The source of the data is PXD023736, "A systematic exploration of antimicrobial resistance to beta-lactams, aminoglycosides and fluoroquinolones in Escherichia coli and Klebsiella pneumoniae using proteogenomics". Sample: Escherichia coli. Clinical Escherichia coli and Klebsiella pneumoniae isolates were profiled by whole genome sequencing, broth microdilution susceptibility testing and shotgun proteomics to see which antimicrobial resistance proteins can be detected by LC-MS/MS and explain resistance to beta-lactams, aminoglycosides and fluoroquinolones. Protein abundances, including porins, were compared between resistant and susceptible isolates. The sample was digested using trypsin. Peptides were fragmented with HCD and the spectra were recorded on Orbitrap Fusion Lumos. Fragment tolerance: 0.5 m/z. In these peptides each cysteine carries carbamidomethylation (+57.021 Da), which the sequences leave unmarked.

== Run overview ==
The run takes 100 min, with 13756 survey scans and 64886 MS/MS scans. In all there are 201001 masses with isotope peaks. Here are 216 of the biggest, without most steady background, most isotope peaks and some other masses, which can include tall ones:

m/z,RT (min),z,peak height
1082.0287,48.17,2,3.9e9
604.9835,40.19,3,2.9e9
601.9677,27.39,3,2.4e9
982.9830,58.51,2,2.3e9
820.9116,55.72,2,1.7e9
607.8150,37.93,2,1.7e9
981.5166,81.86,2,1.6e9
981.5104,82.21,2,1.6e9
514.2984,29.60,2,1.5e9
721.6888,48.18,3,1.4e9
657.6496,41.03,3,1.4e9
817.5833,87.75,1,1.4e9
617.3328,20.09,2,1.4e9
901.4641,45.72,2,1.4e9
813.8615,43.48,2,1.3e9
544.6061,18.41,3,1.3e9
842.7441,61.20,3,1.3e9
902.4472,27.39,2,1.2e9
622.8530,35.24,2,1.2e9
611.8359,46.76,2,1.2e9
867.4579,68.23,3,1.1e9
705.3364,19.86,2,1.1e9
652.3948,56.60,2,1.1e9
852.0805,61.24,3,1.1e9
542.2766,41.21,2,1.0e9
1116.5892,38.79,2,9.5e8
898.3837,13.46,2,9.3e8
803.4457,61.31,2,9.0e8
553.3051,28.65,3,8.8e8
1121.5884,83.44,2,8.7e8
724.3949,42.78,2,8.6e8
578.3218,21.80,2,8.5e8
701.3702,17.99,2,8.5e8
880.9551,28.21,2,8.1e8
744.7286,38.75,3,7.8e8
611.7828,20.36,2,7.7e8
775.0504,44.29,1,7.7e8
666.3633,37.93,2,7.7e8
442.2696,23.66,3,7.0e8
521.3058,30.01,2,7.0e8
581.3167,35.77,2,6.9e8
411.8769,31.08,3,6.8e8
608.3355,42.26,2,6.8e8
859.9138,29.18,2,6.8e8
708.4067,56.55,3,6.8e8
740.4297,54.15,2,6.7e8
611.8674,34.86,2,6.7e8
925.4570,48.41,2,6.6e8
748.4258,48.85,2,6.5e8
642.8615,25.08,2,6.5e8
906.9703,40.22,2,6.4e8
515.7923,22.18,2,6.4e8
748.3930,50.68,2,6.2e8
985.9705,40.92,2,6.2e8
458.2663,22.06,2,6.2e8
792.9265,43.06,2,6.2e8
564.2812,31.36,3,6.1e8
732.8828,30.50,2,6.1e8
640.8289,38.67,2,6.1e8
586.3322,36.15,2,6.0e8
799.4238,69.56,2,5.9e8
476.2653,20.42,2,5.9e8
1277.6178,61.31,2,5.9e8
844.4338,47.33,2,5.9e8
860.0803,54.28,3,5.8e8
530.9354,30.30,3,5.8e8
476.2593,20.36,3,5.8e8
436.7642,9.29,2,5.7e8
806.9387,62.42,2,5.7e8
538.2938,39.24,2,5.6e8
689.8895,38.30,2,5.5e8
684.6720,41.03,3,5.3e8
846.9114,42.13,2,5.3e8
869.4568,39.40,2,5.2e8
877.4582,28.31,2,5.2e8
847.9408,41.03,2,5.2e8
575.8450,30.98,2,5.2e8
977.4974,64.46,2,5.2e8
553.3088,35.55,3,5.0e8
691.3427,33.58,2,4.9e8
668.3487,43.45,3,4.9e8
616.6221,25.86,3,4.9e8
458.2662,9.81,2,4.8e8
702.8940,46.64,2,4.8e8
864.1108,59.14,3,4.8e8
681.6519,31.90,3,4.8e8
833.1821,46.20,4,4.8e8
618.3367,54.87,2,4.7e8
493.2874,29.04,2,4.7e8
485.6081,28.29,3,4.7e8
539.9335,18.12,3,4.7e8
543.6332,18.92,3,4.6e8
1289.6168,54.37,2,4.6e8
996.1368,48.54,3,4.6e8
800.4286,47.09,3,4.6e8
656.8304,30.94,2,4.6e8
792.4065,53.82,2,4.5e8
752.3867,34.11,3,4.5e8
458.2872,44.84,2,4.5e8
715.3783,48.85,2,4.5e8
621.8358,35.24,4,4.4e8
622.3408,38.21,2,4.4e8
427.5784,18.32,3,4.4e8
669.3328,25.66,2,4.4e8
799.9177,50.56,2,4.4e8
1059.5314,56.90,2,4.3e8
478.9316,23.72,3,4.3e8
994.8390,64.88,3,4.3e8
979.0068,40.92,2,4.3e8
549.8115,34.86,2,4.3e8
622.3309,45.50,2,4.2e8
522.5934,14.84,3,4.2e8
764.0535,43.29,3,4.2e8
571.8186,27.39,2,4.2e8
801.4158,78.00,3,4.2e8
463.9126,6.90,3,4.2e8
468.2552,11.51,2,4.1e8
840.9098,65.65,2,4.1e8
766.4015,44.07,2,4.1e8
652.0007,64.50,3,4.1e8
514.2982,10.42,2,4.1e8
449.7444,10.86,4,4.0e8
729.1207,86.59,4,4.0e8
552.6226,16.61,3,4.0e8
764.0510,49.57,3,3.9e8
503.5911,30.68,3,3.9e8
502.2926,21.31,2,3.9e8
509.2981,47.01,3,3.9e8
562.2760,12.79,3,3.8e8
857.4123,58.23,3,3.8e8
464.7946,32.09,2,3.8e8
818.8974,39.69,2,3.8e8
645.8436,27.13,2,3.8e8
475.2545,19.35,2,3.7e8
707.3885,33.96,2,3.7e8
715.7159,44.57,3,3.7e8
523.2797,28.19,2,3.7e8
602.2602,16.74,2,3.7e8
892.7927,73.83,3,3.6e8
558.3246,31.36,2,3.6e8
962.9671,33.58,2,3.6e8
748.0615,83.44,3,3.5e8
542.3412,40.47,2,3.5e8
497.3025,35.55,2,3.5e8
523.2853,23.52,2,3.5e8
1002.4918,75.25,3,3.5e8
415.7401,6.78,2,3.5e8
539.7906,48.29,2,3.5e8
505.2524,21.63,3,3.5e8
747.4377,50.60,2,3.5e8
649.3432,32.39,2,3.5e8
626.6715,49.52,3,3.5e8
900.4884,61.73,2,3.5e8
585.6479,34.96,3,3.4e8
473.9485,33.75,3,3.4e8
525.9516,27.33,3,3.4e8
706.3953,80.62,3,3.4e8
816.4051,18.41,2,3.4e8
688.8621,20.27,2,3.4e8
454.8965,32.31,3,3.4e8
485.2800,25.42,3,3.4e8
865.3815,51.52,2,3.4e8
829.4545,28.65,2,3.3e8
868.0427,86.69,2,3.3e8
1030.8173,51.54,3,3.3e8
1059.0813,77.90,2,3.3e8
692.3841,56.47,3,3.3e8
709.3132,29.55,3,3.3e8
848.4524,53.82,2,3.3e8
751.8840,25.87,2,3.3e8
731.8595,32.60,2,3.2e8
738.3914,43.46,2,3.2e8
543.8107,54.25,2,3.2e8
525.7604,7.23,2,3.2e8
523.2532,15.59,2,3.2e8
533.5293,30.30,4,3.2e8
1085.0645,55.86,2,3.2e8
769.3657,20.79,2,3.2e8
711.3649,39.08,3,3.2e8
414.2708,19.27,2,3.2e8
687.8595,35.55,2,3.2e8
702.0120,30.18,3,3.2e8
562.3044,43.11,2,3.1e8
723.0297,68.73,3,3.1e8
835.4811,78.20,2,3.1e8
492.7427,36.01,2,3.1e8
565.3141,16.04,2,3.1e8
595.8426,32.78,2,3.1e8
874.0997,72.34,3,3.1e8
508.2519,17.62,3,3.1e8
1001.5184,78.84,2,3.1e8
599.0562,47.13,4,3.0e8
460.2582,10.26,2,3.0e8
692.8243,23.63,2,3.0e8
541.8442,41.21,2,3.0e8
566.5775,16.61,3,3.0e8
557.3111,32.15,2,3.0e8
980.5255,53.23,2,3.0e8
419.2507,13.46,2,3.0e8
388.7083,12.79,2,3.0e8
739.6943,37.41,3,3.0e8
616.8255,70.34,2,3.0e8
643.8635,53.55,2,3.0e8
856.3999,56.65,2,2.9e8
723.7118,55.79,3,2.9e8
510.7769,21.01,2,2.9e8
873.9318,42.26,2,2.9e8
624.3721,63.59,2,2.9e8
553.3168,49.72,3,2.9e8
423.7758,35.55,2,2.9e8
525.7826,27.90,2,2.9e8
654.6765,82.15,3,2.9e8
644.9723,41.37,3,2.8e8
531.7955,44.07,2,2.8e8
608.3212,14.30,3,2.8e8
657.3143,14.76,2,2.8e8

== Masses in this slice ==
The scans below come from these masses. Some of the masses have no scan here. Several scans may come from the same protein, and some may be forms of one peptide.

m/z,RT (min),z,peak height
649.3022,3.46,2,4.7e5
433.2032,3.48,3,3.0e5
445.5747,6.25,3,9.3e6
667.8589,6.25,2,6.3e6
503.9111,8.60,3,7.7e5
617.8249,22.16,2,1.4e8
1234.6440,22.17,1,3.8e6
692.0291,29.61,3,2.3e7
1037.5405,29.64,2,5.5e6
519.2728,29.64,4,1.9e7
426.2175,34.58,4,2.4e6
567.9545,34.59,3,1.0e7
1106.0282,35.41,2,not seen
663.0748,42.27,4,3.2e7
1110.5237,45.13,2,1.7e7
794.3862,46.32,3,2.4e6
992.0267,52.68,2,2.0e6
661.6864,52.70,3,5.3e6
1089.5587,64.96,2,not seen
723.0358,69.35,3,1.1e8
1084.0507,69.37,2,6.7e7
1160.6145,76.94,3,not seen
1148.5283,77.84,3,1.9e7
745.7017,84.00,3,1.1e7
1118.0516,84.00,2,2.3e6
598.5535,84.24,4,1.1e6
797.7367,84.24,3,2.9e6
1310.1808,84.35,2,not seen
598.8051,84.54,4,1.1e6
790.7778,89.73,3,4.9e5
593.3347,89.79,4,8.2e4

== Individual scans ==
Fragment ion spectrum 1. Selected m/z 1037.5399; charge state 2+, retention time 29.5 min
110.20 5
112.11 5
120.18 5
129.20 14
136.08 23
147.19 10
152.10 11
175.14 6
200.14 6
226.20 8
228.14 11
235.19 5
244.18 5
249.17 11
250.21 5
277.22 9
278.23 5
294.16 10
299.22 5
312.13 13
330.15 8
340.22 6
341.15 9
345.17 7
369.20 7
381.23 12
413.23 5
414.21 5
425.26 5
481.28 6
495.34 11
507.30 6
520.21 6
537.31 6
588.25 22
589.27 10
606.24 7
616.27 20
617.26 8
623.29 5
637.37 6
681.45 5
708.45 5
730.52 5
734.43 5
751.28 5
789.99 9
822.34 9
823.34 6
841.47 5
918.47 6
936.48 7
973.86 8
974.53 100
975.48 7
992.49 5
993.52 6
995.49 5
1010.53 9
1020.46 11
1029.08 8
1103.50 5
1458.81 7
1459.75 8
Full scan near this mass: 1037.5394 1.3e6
Rank 1: YLSDHPKLQGIAQQNSFK
Assignment confidence: 99%
Peak annotations: y9-18 974.53 | a5 588.25 | b5 616.27 | y1-18 129.20 | y3 381.23 | a2 249.17 | y4 495.34 | y1 147.19 | y2 294.16 | y7 822.34 | b2 277.22 | b5 13C 617.26 | y5-17 606.24 | y13 1458.81 | b8-18 936.48 | y8-17 918.47 | y5 623.29 | y6 751.28 | y12^2 681.45 | y9 992.49 | immonium H 110.20 | y6-17 734.43 | y10-17 1103.50 | b7 841.47 | immonium F 120.18

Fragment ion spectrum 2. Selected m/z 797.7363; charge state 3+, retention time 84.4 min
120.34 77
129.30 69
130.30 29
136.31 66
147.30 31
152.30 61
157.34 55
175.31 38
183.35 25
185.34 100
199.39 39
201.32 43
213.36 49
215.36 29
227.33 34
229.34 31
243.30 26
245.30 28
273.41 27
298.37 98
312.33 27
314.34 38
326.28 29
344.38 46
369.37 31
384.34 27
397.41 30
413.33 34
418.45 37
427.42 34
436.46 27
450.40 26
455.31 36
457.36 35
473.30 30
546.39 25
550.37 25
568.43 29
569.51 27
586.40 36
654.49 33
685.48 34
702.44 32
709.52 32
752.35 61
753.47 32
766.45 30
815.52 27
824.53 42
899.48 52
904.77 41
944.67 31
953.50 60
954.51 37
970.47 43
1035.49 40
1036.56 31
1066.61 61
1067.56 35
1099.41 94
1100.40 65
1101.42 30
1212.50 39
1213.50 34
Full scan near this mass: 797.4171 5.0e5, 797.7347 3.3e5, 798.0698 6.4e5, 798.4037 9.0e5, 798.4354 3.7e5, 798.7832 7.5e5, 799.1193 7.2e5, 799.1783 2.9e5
Rank 1: RGFEM[Oxidation]DFAELLLEDYKASLK
Assignment confidence: 99%
Peak annotations: b9 1099.41 | immonium Y 136.31 | b9 13C 1100.40 | b6 752.35 | y9 1066.61 | y8 953.50 | b7 899.48 | b8 970.47 | y7 824.53 | b10 1212.50 | y4 418.45 | y8 13C 954.51 | y9 13C 1067.56 | b10 13C 1213.50 | b6 13C 753.47 | y6 709.52 | y1 147.30 | b7^2 450.40 | y2-17 243.30 | y5 546.39 | b9^2 550.37

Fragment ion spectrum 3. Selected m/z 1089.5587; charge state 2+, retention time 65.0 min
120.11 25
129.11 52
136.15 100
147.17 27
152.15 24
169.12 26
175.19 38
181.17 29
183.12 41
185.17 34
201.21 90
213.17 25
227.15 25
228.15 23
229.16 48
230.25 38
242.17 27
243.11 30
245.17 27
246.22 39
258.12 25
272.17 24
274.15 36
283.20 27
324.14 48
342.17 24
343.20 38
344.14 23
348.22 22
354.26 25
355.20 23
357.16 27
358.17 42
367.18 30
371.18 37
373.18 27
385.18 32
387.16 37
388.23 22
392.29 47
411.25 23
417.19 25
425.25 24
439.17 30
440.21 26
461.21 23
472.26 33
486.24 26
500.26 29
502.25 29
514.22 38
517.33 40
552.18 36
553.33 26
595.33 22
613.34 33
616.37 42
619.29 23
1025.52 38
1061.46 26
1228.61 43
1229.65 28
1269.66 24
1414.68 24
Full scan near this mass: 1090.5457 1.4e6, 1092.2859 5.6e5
Rank 1: LDYCLVGEPSSIEVVGDVVK
Assignment confidence: 90%
Peak annotations: immonium Y 136.15 | a2 201.21 | y1-18 129.11 | b2 229.16 | b3 392.29 | y12 1228.61 | y6 616.37 | y5 517.33 | y2 246.22 | b4 552.18 | y5-17 500.26 | y12 13C 1229.65 | y1 147.17 | y14 1414.68

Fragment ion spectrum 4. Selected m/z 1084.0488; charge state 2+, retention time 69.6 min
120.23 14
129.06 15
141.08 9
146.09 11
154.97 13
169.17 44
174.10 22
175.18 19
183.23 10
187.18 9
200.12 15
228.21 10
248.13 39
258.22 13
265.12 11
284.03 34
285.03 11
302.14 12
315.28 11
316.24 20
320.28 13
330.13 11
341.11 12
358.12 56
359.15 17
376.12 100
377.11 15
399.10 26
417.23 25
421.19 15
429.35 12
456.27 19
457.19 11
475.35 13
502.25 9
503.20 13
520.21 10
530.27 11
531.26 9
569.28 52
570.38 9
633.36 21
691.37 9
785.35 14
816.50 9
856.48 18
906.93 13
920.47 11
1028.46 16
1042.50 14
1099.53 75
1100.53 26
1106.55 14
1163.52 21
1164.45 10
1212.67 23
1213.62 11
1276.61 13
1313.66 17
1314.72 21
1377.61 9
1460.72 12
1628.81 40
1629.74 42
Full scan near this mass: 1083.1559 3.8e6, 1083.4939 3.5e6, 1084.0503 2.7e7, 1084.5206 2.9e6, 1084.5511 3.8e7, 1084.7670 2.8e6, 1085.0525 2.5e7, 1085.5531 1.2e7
Rank 1: GW[Trp->Kynurenin]QVPAFTLGGEATDIVVM[Oxidation]R
Assignment confidence: 85%
Alternative assignments: anything else - 15%
Peak annotations: b3 376.12 | b3-18 358.12 | b2 248.13 | y11 1163.52 | y5 633.36 | y3 421.19 | b3 13C 377.11 | y10 1106.55 | y12 1276.61 | b4 475.35 | y4-17 503.20 | y8 920.47 | y11 13C 1164.45 | y4 520.21 | y13 1377.61 | y4-18 502.25

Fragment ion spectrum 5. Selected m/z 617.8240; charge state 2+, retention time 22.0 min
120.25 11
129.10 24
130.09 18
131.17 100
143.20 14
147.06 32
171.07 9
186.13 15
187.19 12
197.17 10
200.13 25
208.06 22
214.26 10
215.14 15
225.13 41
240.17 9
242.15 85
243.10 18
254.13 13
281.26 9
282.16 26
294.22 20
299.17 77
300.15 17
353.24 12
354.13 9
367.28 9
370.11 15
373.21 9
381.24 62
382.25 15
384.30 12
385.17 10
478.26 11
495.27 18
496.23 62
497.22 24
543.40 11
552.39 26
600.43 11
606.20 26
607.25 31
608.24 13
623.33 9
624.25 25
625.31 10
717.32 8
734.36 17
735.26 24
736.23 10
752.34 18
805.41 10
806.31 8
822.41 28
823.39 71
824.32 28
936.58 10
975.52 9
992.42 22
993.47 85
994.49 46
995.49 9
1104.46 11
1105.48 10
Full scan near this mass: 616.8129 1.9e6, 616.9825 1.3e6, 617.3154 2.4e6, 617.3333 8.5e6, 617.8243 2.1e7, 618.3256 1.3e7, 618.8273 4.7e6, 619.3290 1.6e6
Compared with scan 1, the neutral mass is about 839.43 Da lighter. The peaks in common include scan 1's y1, y2 and y3.
Rank 1: LQGIAQQN[Deamidated]SFK
Assignment confidence: 85%
Alternative assignments: LQGIAQQ[Deamidated]NSFK - 10%
The peaks do not settle the modification site.
Peak annotations (first sequence): b2 242.15 | y9 993.47 | b3 299.17 | y7 823.39 | y3 381.24 | y4 496.23 | y9 13C 994.49 | b2-17 225.13 | y1 147.06 | y5-17 607.25 | y7 13C 824.32 | b3-17 282.16 | y5 624.25 | y1-18 129.10 | y4 13C 497.22 | y2 294.22 | y6 752.34 | y6-18 734.36 | y3 13C 382.25 | y5-17 13C 608.24 | a4 384.30 | y4-18 478.26 | y5 13C 625.31 | y7-18 805.41 | y8 936.58 | y9-18 975.52

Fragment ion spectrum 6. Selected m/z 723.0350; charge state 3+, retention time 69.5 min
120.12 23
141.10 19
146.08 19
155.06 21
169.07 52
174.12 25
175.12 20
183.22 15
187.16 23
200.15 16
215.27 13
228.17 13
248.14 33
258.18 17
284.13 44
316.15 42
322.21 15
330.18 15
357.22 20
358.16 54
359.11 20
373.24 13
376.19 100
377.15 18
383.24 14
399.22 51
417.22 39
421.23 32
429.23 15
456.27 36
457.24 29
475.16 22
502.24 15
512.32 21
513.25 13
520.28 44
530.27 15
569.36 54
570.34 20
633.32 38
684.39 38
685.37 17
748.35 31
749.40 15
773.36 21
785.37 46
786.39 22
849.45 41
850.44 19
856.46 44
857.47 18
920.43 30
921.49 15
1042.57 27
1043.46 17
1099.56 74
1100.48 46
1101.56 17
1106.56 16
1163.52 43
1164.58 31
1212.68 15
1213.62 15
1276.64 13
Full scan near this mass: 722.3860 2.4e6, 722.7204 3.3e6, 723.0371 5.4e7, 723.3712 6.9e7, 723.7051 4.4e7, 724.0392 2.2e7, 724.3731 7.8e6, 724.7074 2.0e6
The same neutral mass as scan 4, at another charge and at about the same time. Recurring here: that scan's b4, y3, y4, y5, y8, y10, y11 and y12.
Rank 1: GW[Trp->Kynurenin]QVPAFTLGGEATDIVVM[Oxidation]R
Assignment confidence: 85%
Alternative assignments: anything else - 15%
Peak annotations: b3 376.19 | b3-18 358.16 | y4 520.28 | y11 1163.52 | y7 849.45 | y5 633.32 | b2 248.14 | y3 421.23 | y6 748.35 | y11 13C 1164.58 | y8 920.43 | immonium F 120.12 | b4 475.16 | b7-17 773.36 | y1 175.12 | y7 13C 850.44 | b3 13C 377.15 | y10 1106.56 | y4-18 502.24 | y8 13C 921.49 | y2 322.21 | y6 13C 749.40 | y12 1276.64

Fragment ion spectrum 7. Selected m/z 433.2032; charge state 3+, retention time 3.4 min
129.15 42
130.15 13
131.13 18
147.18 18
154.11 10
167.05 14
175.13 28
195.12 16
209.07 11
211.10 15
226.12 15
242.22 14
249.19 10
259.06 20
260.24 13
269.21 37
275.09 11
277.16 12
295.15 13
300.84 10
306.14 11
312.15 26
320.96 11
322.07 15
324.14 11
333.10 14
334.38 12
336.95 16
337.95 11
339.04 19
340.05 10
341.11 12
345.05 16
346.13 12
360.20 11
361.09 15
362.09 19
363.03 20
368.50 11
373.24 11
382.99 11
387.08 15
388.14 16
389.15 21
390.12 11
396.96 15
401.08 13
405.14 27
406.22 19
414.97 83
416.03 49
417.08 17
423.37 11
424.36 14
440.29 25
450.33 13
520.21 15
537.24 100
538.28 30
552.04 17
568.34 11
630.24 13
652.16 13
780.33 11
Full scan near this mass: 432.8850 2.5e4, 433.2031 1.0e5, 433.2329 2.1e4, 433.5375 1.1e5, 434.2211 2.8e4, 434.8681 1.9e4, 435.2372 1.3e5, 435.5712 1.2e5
Rank 1: LQM[Oxidation]EQDPQHR
Assignment confidence: 99%
Peak annotations: y4 537.24 | y4^2 269.21 | y4 13C 538.28 | y1 175.13 | y2 312.15 | y3 440.29 | b3 389.15 | b2 242.22 | y2-17 295.15 | y6 780.33

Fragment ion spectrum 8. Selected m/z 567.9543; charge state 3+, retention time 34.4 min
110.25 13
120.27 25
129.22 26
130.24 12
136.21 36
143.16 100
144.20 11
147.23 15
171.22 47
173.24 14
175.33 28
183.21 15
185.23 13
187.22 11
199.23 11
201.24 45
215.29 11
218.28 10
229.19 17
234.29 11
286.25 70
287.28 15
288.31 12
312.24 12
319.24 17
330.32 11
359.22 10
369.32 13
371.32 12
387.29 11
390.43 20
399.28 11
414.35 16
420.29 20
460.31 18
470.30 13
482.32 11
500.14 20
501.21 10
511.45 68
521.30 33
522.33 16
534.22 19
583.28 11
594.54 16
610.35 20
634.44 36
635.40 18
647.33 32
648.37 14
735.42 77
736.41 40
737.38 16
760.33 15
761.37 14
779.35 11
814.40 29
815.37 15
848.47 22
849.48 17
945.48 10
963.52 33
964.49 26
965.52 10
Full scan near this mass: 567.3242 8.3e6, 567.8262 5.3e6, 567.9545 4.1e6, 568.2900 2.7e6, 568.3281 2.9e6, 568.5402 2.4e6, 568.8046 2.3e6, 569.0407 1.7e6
Rank 1: RM[Oxidation]DDLLQGFVAQHR
Assignment confidence: 99%
Peak annotations: b2-18 286.25 | y4 511.45 | b5 647.33 | y7 814.40 | a1 129.22 | y5 610.35 | b4 534.22 | b6 760.33 | y7 13C 815.37 | b5 13C 648.37 | y2 312.24 | b8 945.48

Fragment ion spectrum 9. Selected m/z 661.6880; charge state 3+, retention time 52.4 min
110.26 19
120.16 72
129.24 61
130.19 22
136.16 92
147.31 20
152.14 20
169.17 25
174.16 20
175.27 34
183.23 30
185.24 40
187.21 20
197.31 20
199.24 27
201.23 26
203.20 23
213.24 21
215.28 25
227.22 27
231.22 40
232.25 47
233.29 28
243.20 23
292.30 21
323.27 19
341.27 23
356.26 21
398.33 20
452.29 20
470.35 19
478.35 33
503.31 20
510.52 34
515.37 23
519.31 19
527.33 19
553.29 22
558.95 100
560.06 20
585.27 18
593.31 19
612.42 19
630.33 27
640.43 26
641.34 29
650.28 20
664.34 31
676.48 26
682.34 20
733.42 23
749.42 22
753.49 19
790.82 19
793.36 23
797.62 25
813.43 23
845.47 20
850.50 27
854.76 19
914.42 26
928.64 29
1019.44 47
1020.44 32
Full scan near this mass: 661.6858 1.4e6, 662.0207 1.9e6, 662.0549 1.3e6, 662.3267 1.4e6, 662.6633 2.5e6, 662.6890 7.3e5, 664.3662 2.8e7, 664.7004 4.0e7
Rank 1: GVKLELINPPEEAFVDGR
Assignment confidence: 99%
Peak annotations: y10^2 558.95 | immonium F 120.16 | a2 129.24 | y9 1019.44 | y2 232.25 | y9^2 510.52 | y1 175.27 | y9 13C 1020.44 | y6 664.34 | y16^2 914.42 | b6 640.43 | y7 793.36 | b4 398.33 | y3^2 174.16 | b7 753.49 | y5 593.31 | b5 527.33

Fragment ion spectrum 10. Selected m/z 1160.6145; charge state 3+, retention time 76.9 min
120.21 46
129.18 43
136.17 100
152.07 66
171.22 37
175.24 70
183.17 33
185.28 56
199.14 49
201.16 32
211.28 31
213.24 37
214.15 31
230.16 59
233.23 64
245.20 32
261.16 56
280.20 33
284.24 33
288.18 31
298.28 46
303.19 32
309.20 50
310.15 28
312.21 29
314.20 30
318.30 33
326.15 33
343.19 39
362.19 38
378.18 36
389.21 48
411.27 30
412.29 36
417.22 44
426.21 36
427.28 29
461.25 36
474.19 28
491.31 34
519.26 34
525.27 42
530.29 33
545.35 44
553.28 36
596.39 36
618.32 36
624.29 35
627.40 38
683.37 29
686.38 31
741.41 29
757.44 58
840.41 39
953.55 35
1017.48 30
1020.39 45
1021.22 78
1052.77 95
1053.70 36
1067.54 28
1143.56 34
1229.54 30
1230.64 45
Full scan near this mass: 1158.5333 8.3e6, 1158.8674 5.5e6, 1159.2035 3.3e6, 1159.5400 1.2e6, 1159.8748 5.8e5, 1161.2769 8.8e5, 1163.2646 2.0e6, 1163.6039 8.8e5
Rank 1: FIGM[Oxidation]TEPSIIAAEPPNPLVNELIIM[Oxidation]PDIEKR
Assignment confidence: 90%
Peak annotations: y18^2 1052.77 | y1 175.24 | a2 233.23 | y6 757.44 | b2 261.16 | immonium F 120.21 | y4 545.35 | b3 318.30 | y2 303.19 | b12-18 1229.54 | y8 1017.48

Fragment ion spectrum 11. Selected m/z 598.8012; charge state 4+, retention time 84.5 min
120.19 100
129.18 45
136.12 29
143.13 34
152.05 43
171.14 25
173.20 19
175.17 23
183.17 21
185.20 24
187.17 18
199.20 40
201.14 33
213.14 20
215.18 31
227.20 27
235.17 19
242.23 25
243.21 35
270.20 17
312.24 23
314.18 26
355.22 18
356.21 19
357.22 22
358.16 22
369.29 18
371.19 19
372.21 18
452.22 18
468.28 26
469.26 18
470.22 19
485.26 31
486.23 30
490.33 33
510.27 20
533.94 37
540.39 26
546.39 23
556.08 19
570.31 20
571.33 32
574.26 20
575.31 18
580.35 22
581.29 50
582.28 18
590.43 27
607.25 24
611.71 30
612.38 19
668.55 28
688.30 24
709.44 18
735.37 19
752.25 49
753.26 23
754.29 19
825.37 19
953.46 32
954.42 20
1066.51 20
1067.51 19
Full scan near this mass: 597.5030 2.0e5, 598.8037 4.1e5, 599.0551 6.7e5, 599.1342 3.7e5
Rank 1: RGFEM[Oxidation]DFAELLLEDYKASLK via the M+1 peak
Assignment confidence: 30%
Alternative assignments: R[Deamidated]GFEM[Oxidation]DFAELLLEDYKASLK - 5%; anything else - 65%
The 1 Da shift has two readings: isotope or deamidation.
Peak annotations (first sequence): immonium F 120.19 | b6 752.25 | a1 129.18 | y9^2 533.94 | b4 490.33 | y8 953.46 | immonium Y 136.12 | y10^2 590.43 | y2-18 242.23 | b10^2 607.25 | y5 546.39 | b6 13C 753.26 | y9 or b18^2 1066.51 | y8 13C 954.42 | y6^2 355.22 | y6 709.44

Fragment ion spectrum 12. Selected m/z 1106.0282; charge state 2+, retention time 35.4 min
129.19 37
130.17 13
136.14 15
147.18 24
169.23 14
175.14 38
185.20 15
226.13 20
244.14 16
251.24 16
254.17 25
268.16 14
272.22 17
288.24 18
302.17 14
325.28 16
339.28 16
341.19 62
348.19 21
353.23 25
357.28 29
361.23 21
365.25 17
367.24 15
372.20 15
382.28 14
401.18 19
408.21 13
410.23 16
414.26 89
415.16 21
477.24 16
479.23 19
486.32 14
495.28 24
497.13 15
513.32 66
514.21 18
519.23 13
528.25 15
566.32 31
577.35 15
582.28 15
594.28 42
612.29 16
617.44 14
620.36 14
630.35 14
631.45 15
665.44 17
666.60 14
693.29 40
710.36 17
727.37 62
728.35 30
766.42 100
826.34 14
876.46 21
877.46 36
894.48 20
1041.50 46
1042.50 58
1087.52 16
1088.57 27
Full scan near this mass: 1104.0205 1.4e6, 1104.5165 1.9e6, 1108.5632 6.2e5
Rank 1: GQGETLAFAGHTDVVPPGDADR via the M+1 peak
Assignment confidence: 35%
Alternative assignments: anything else - 65%
Peak annotations: y7 727.37 | y1 175.14 | y7 13C 728.35 | y3 361.23 | b3-17 226.13 | y7-17 710.36 | y2-18 272.22 | y6-18 612.29 | b4 372.20 | y6 630.35 | b2-17 169.23 | y8 826.34

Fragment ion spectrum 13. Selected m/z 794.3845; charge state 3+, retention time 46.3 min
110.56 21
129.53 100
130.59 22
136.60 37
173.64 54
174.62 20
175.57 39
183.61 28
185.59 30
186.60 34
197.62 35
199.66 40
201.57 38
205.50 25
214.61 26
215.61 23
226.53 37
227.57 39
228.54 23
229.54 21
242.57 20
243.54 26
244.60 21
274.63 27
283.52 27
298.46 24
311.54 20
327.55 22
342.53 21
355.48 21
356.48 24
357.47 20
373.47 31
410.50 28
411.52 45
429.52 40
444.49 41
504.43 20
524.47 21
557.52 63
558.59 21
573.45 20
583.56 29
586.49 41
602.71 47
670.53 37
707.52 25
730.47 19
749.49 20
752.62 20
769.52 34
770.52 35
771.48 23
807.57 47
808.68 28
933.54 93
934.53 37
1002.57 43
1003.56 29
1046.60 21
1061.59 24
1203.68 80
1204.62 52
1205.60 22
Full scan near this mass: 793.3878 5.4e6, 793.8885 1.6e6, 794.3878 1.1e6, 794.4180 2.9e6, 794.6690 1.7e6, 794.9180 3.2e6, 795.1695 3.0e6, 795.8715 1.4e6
Rank 1: QQDADFDLDKM[Oxidation]VNVYPLTPR
Assignment confidence: 90%
Peak annotations: b8 933.54 | y2^2 136.60 | b8 13C 934.53 | y5 583.56 | b18-18^2 1046.60

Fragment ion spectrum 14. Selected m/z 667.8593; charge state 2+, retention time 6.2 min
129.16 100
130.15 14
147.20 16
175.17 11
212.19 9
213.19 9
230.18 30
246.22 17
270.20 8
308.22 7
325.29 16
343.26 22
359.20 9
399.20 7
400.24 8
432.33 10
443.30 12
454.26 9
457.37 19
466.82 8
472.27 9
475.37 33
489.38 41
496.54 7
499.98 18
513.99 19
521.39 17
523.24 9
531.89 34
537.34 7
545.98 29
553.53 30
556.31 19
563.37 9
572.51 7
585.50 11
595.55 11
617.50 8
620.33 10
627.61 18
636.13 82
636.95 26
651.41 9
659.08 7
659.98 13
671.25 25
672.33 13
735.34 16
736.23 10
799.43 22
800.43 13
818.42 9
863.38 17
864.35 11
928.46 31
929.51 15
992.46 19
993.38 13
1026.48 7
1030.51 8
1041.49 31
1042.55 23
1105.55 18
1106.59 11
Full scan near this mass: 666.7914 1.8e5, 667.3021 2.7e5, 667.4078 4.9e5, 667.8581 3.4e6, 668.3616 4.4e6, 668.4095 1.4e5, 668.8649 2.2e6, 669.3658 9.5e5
Rank 1: TKLEKDVM[Oxidation]AQR
Assignment confidence: 99%
Peak annotations: y9^2 553.53 | b2 230.18 | b3 343.26 | y8 992.46 | y9 1105.55 | y4 521.39 | y7 863.38 | y6 735.34 | b3-18 325.29 | y8 13C 993.38 | y7 13C 864.35 | y1 175.17 | y9 13C 1106.59 | y7^2 432.33 | y5 620.33 | y6 13C 736.23 | b4 472.27 | b2-17 213.19 | b4-18 454.26 | b2-18 212.19 | y10^2 617.50 | prec-18^2 659.08

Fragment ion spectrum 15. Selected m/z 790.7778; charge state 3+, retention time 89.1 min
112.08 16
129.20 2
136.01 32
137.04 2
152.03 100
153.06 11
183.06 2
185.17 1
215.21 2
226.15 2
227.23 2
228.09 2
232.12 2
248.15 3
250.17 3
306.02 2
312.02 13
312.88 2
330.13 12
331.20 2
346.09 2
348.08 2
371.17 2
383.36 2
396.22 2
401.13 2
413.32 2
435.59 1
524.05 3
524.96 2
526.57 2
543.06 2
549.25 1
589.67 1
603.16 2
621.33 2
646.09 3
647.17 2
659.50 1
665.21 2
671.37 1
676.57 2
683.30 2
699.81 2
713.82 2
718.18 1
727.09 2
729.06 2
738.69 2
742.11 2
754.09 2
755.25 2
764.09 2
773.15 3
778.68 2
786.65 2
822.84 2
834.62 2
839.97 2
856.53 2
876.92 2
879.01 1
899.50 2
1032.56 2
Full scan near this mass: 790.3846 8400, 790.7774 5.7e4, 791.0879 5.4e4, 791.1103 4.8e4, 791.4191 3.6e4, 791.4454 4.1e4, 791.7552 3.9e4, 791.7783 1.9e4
Rank 1: [Acetyl]-MKKWLLAAGLGLALATSAQAADK
Assignment confidence: 85%
Alternative assignments: anything else - 15%
Peak annotations: b2^2 152.03 | y11^2 524.05 | y1-18 129.20 | b3-17 413.32 | b14^2 755.25

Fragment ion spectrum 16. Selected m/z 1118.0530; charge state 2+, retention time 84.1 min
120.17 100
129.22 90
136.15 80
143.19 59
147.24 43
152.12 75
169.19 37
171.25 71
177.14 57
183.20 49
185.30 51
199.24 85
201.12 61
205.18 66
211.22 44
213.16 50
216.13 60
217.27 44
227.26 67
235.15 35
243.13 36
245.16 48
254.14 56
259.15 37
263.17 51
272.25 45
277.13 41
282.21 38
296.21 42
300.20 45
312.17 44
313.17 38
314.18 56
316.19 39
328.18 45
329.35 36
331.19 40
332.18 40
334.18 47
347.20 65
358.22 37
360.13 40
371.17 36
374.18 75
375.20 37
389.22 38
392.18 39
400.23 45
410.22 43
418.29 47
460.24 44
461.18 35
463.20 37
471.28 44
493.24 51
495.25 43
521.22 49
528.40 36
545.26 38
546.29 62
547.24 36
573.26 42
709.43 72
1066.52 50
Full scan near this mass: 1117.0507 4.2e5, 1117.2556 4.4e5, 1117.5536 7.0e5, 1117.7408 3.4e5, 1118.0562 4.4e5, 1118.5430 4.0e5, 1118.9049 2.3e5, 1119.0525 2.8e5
Compared with scan 2, this peptide measures about 156.10 Da lighter. The peaks in common include scan 2's y4, y5, y6 and y9.
Rank 1: GFEM[Oxidation]DFAELLLEDYKASLK
Assignment confidence: 90%
Peak annotations: immonium F 120.17 | immonium Y 136.15 | y6 709.43 | b2 205.18 | y3 347.20 | y5 546.29 | a2 177.14 | y9 1066.52 | b3 334.18 | y4 418.29

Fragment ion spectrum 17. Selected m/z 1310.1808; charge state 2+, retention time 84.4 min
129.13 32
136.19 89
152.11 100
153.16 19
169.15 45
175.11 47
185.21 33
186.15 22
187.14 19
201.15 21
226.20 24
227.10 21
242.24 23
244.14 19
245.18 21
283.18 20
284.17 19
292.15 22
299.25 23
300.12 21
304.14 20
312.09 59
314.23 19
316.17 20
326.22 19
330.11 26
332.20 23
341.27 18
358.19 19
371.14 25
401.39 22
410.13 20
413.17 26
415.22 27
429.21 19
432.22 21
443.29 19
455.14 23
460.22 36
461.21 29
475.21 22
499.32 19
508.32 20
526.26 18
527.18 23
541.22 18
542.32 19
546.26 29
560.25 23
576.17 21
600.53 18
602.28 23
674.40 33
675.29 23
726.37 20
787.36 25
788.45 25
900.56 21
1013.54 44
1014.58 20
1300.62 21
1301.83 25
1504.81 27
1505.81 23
Rank 1: IDEPAYQGLQGFTADILLQASNVR
Assignment confidence: 99%
Peak annotations: immonium Y 136.19 | y1 175.11 | y9 1013.54 | y6 674.40 | y5 546.26 | y14 1504.81 | a3 330.11 | y3-17 371.14 | y7 787.36 | b4 455.14 | y14 13C 1505.81 | y4 475.21 | y8 900.56 | y12 1300.62 | a2 201.15 | y9 13C 1014.58 | b3 358.19 | b5 526.26

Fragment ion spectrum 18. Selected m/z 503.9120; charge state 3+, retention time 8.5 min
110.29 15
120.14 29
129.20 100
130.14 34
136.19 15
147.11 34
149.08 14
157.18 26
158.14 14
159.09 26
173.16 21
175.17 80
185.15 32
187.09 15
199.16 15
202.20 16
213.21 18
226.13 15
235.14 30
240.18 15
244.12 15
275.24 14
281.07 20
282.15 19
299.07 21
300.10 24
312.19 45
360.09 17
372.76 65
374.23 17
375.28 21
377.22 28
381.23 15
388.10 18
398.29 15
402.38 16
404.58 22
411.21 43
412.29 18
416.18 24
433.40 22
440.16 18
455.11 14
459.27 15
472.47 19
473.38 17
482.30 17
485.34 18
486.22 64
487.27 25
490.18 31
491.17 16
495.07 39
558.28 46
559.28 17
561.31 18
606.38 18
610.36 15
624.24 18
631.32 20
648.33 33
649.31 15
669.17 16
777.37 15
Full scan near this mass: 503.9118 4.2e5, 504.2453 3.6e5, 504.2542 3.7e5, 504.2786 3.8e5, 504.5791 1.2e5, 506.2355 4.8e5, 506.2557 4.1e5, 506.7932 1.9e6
Rank 1: SNPHSTEAQFVHR
Assignment confidence: 99%
Peak annotations: y1 175.17 | y4 558.28 | y2 312.19 | y3 411.21 | immonium F 120.14 | b7^2 377.22 | b3 299.07 | b3-18 281.07 | b6 624.24 | y10^2 606.38 | y4 13C 559.28

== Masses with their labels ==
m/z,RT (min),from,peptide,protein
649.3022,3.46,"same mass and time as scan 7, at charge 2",LQM[Oxidation]EQDPQHR,asmA
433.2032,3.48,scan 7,LQM[Oxidation]EQDPQHR,asmA
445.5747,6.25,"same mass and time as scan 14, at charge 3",TKLEKDVM[Oxidation]AQR,skp
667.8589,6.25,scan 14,TKLEKDVM[Oxidation]AQR,skp
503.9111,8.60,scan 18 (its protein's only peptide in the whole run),SNPHSTEAQFVHR,nrfD (rests on one peptide)
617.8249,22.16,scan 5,LQGIAQQN[Deamidated]SFK (site uncertain),gadB (or a close relative)
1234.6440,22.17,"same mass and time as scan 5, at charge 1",LQGIAQQN[Deamidated]SFK (site uncertain),gadB (or a close relative)
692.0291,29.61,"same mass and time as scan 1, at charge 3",YLSDHPKLQGIAQQNSFK,gadB (or a close relative)
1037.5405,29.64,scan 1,YLSDHPKLQGIAQQNSFK,gadB (or a close relative)
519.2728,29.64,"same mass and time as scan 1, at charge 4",YLSDHPKLQGIAQQNSFK,gadB (or a close relative)
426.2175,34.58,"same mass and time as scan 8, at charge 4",RM[Oxidation]DDLLQGFVAQHR,ppnN
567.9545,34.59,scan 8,RM[Oxidation]DDLLQGFVAQHR,ppnN
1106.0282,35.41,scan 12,GQGETLAFAGHTDVVPPGDADR via the M+1 peak (only a guess),"dapE, if the peptide is right"
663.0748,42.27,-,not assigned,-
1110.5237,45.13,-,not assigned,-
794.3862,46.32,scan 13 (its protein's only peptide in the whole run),QQDADFDLDKM[Oxidation]VNVYPLTPR,wza (rests on one peptide)
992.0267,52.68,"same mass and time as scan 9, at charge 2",GVKLELINPPEEAFVDGR,ppnN
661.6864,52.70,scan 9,GVKLELINPPEEAFVDGR,ppnN
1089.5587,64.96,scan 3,LDYCLVGEPSSIEVVGDVVK,dapE
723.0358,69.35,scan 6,GW[Trp->Kynurenin]QVPAFTLGGEATDIVVM[Oxidation]R,gadB (or a close relative)
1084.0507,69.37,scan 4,GW[Trp->Kynurenin]QVPAFTLGGEATDIVVM[Oxidation]R,gadB (or a close relative)
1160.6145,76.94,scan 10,FIGM[Oxidation]TEPSIIAAEPPNPLVNELIIM[Oxidation]PDIEKR,ppnN
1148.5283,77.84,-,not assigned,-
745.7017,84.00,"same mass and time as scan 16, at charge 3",GFEM[Oxidation]DFAELLLEDYKASLK,gadB (or a close relative)
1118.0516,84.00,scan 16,GFEM[Oxidation]DFAELLLEDYKASLK,gadB (or a close relative)
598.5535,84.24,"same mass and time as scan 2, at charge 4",RGFEM[Oxidation]DFAELLLEDYKASLK,gadB (or a close relative)
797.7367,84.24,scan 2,RGFEM[Oxidation]DFAELLLEDYKASLK,gadB (or a close relative)
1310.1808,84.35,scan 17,IDEPAYQGLQGFTADILLQASNVR,asmA
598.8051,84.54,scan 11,RGFEM[Oxidation]DFAELLLEDYKASLK via the M+1 peak (only a guess),"gadB (or a close relative), if the peptide is right"
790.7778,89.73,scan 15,[Acetyl]-MKKWLLAAGLGLALATSAQAADK,skp
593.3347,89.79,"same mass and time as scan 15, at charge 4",[Acetyl]-MKKWLLAAGLGLALATSAQAADK,skp

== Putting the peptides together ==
- Scans 1, 2, 4, 5, 6 and 16: 5 peptides of Glutamate decarboxylase beta (gadB, P69911). These scans cover residues 403-422 and 427-464 of its 466 residues. Each could also come from a close relative. Scan 11 may belong here too.
- Scans 7 and 17: 2 peptides of Protein AsmA (asmA, P28249). These scans cover residues 174-183 and 328-351 of its 617 residues.
- Scans 8, 9 and 10: 3 peptides of Pyrimidine/purine nucleotide 5'-monophosphate nucleosidase (ppnN, P0ADS0). These scans cover residues 71-88, 211-241 and 425-438 of its 454 residues.
- Scans 14 and 15: 2 peptides of Chaperone protein Skp (skp, P0AEU9). These scans cover residues 1-23 and 81-91 of its 161 residues.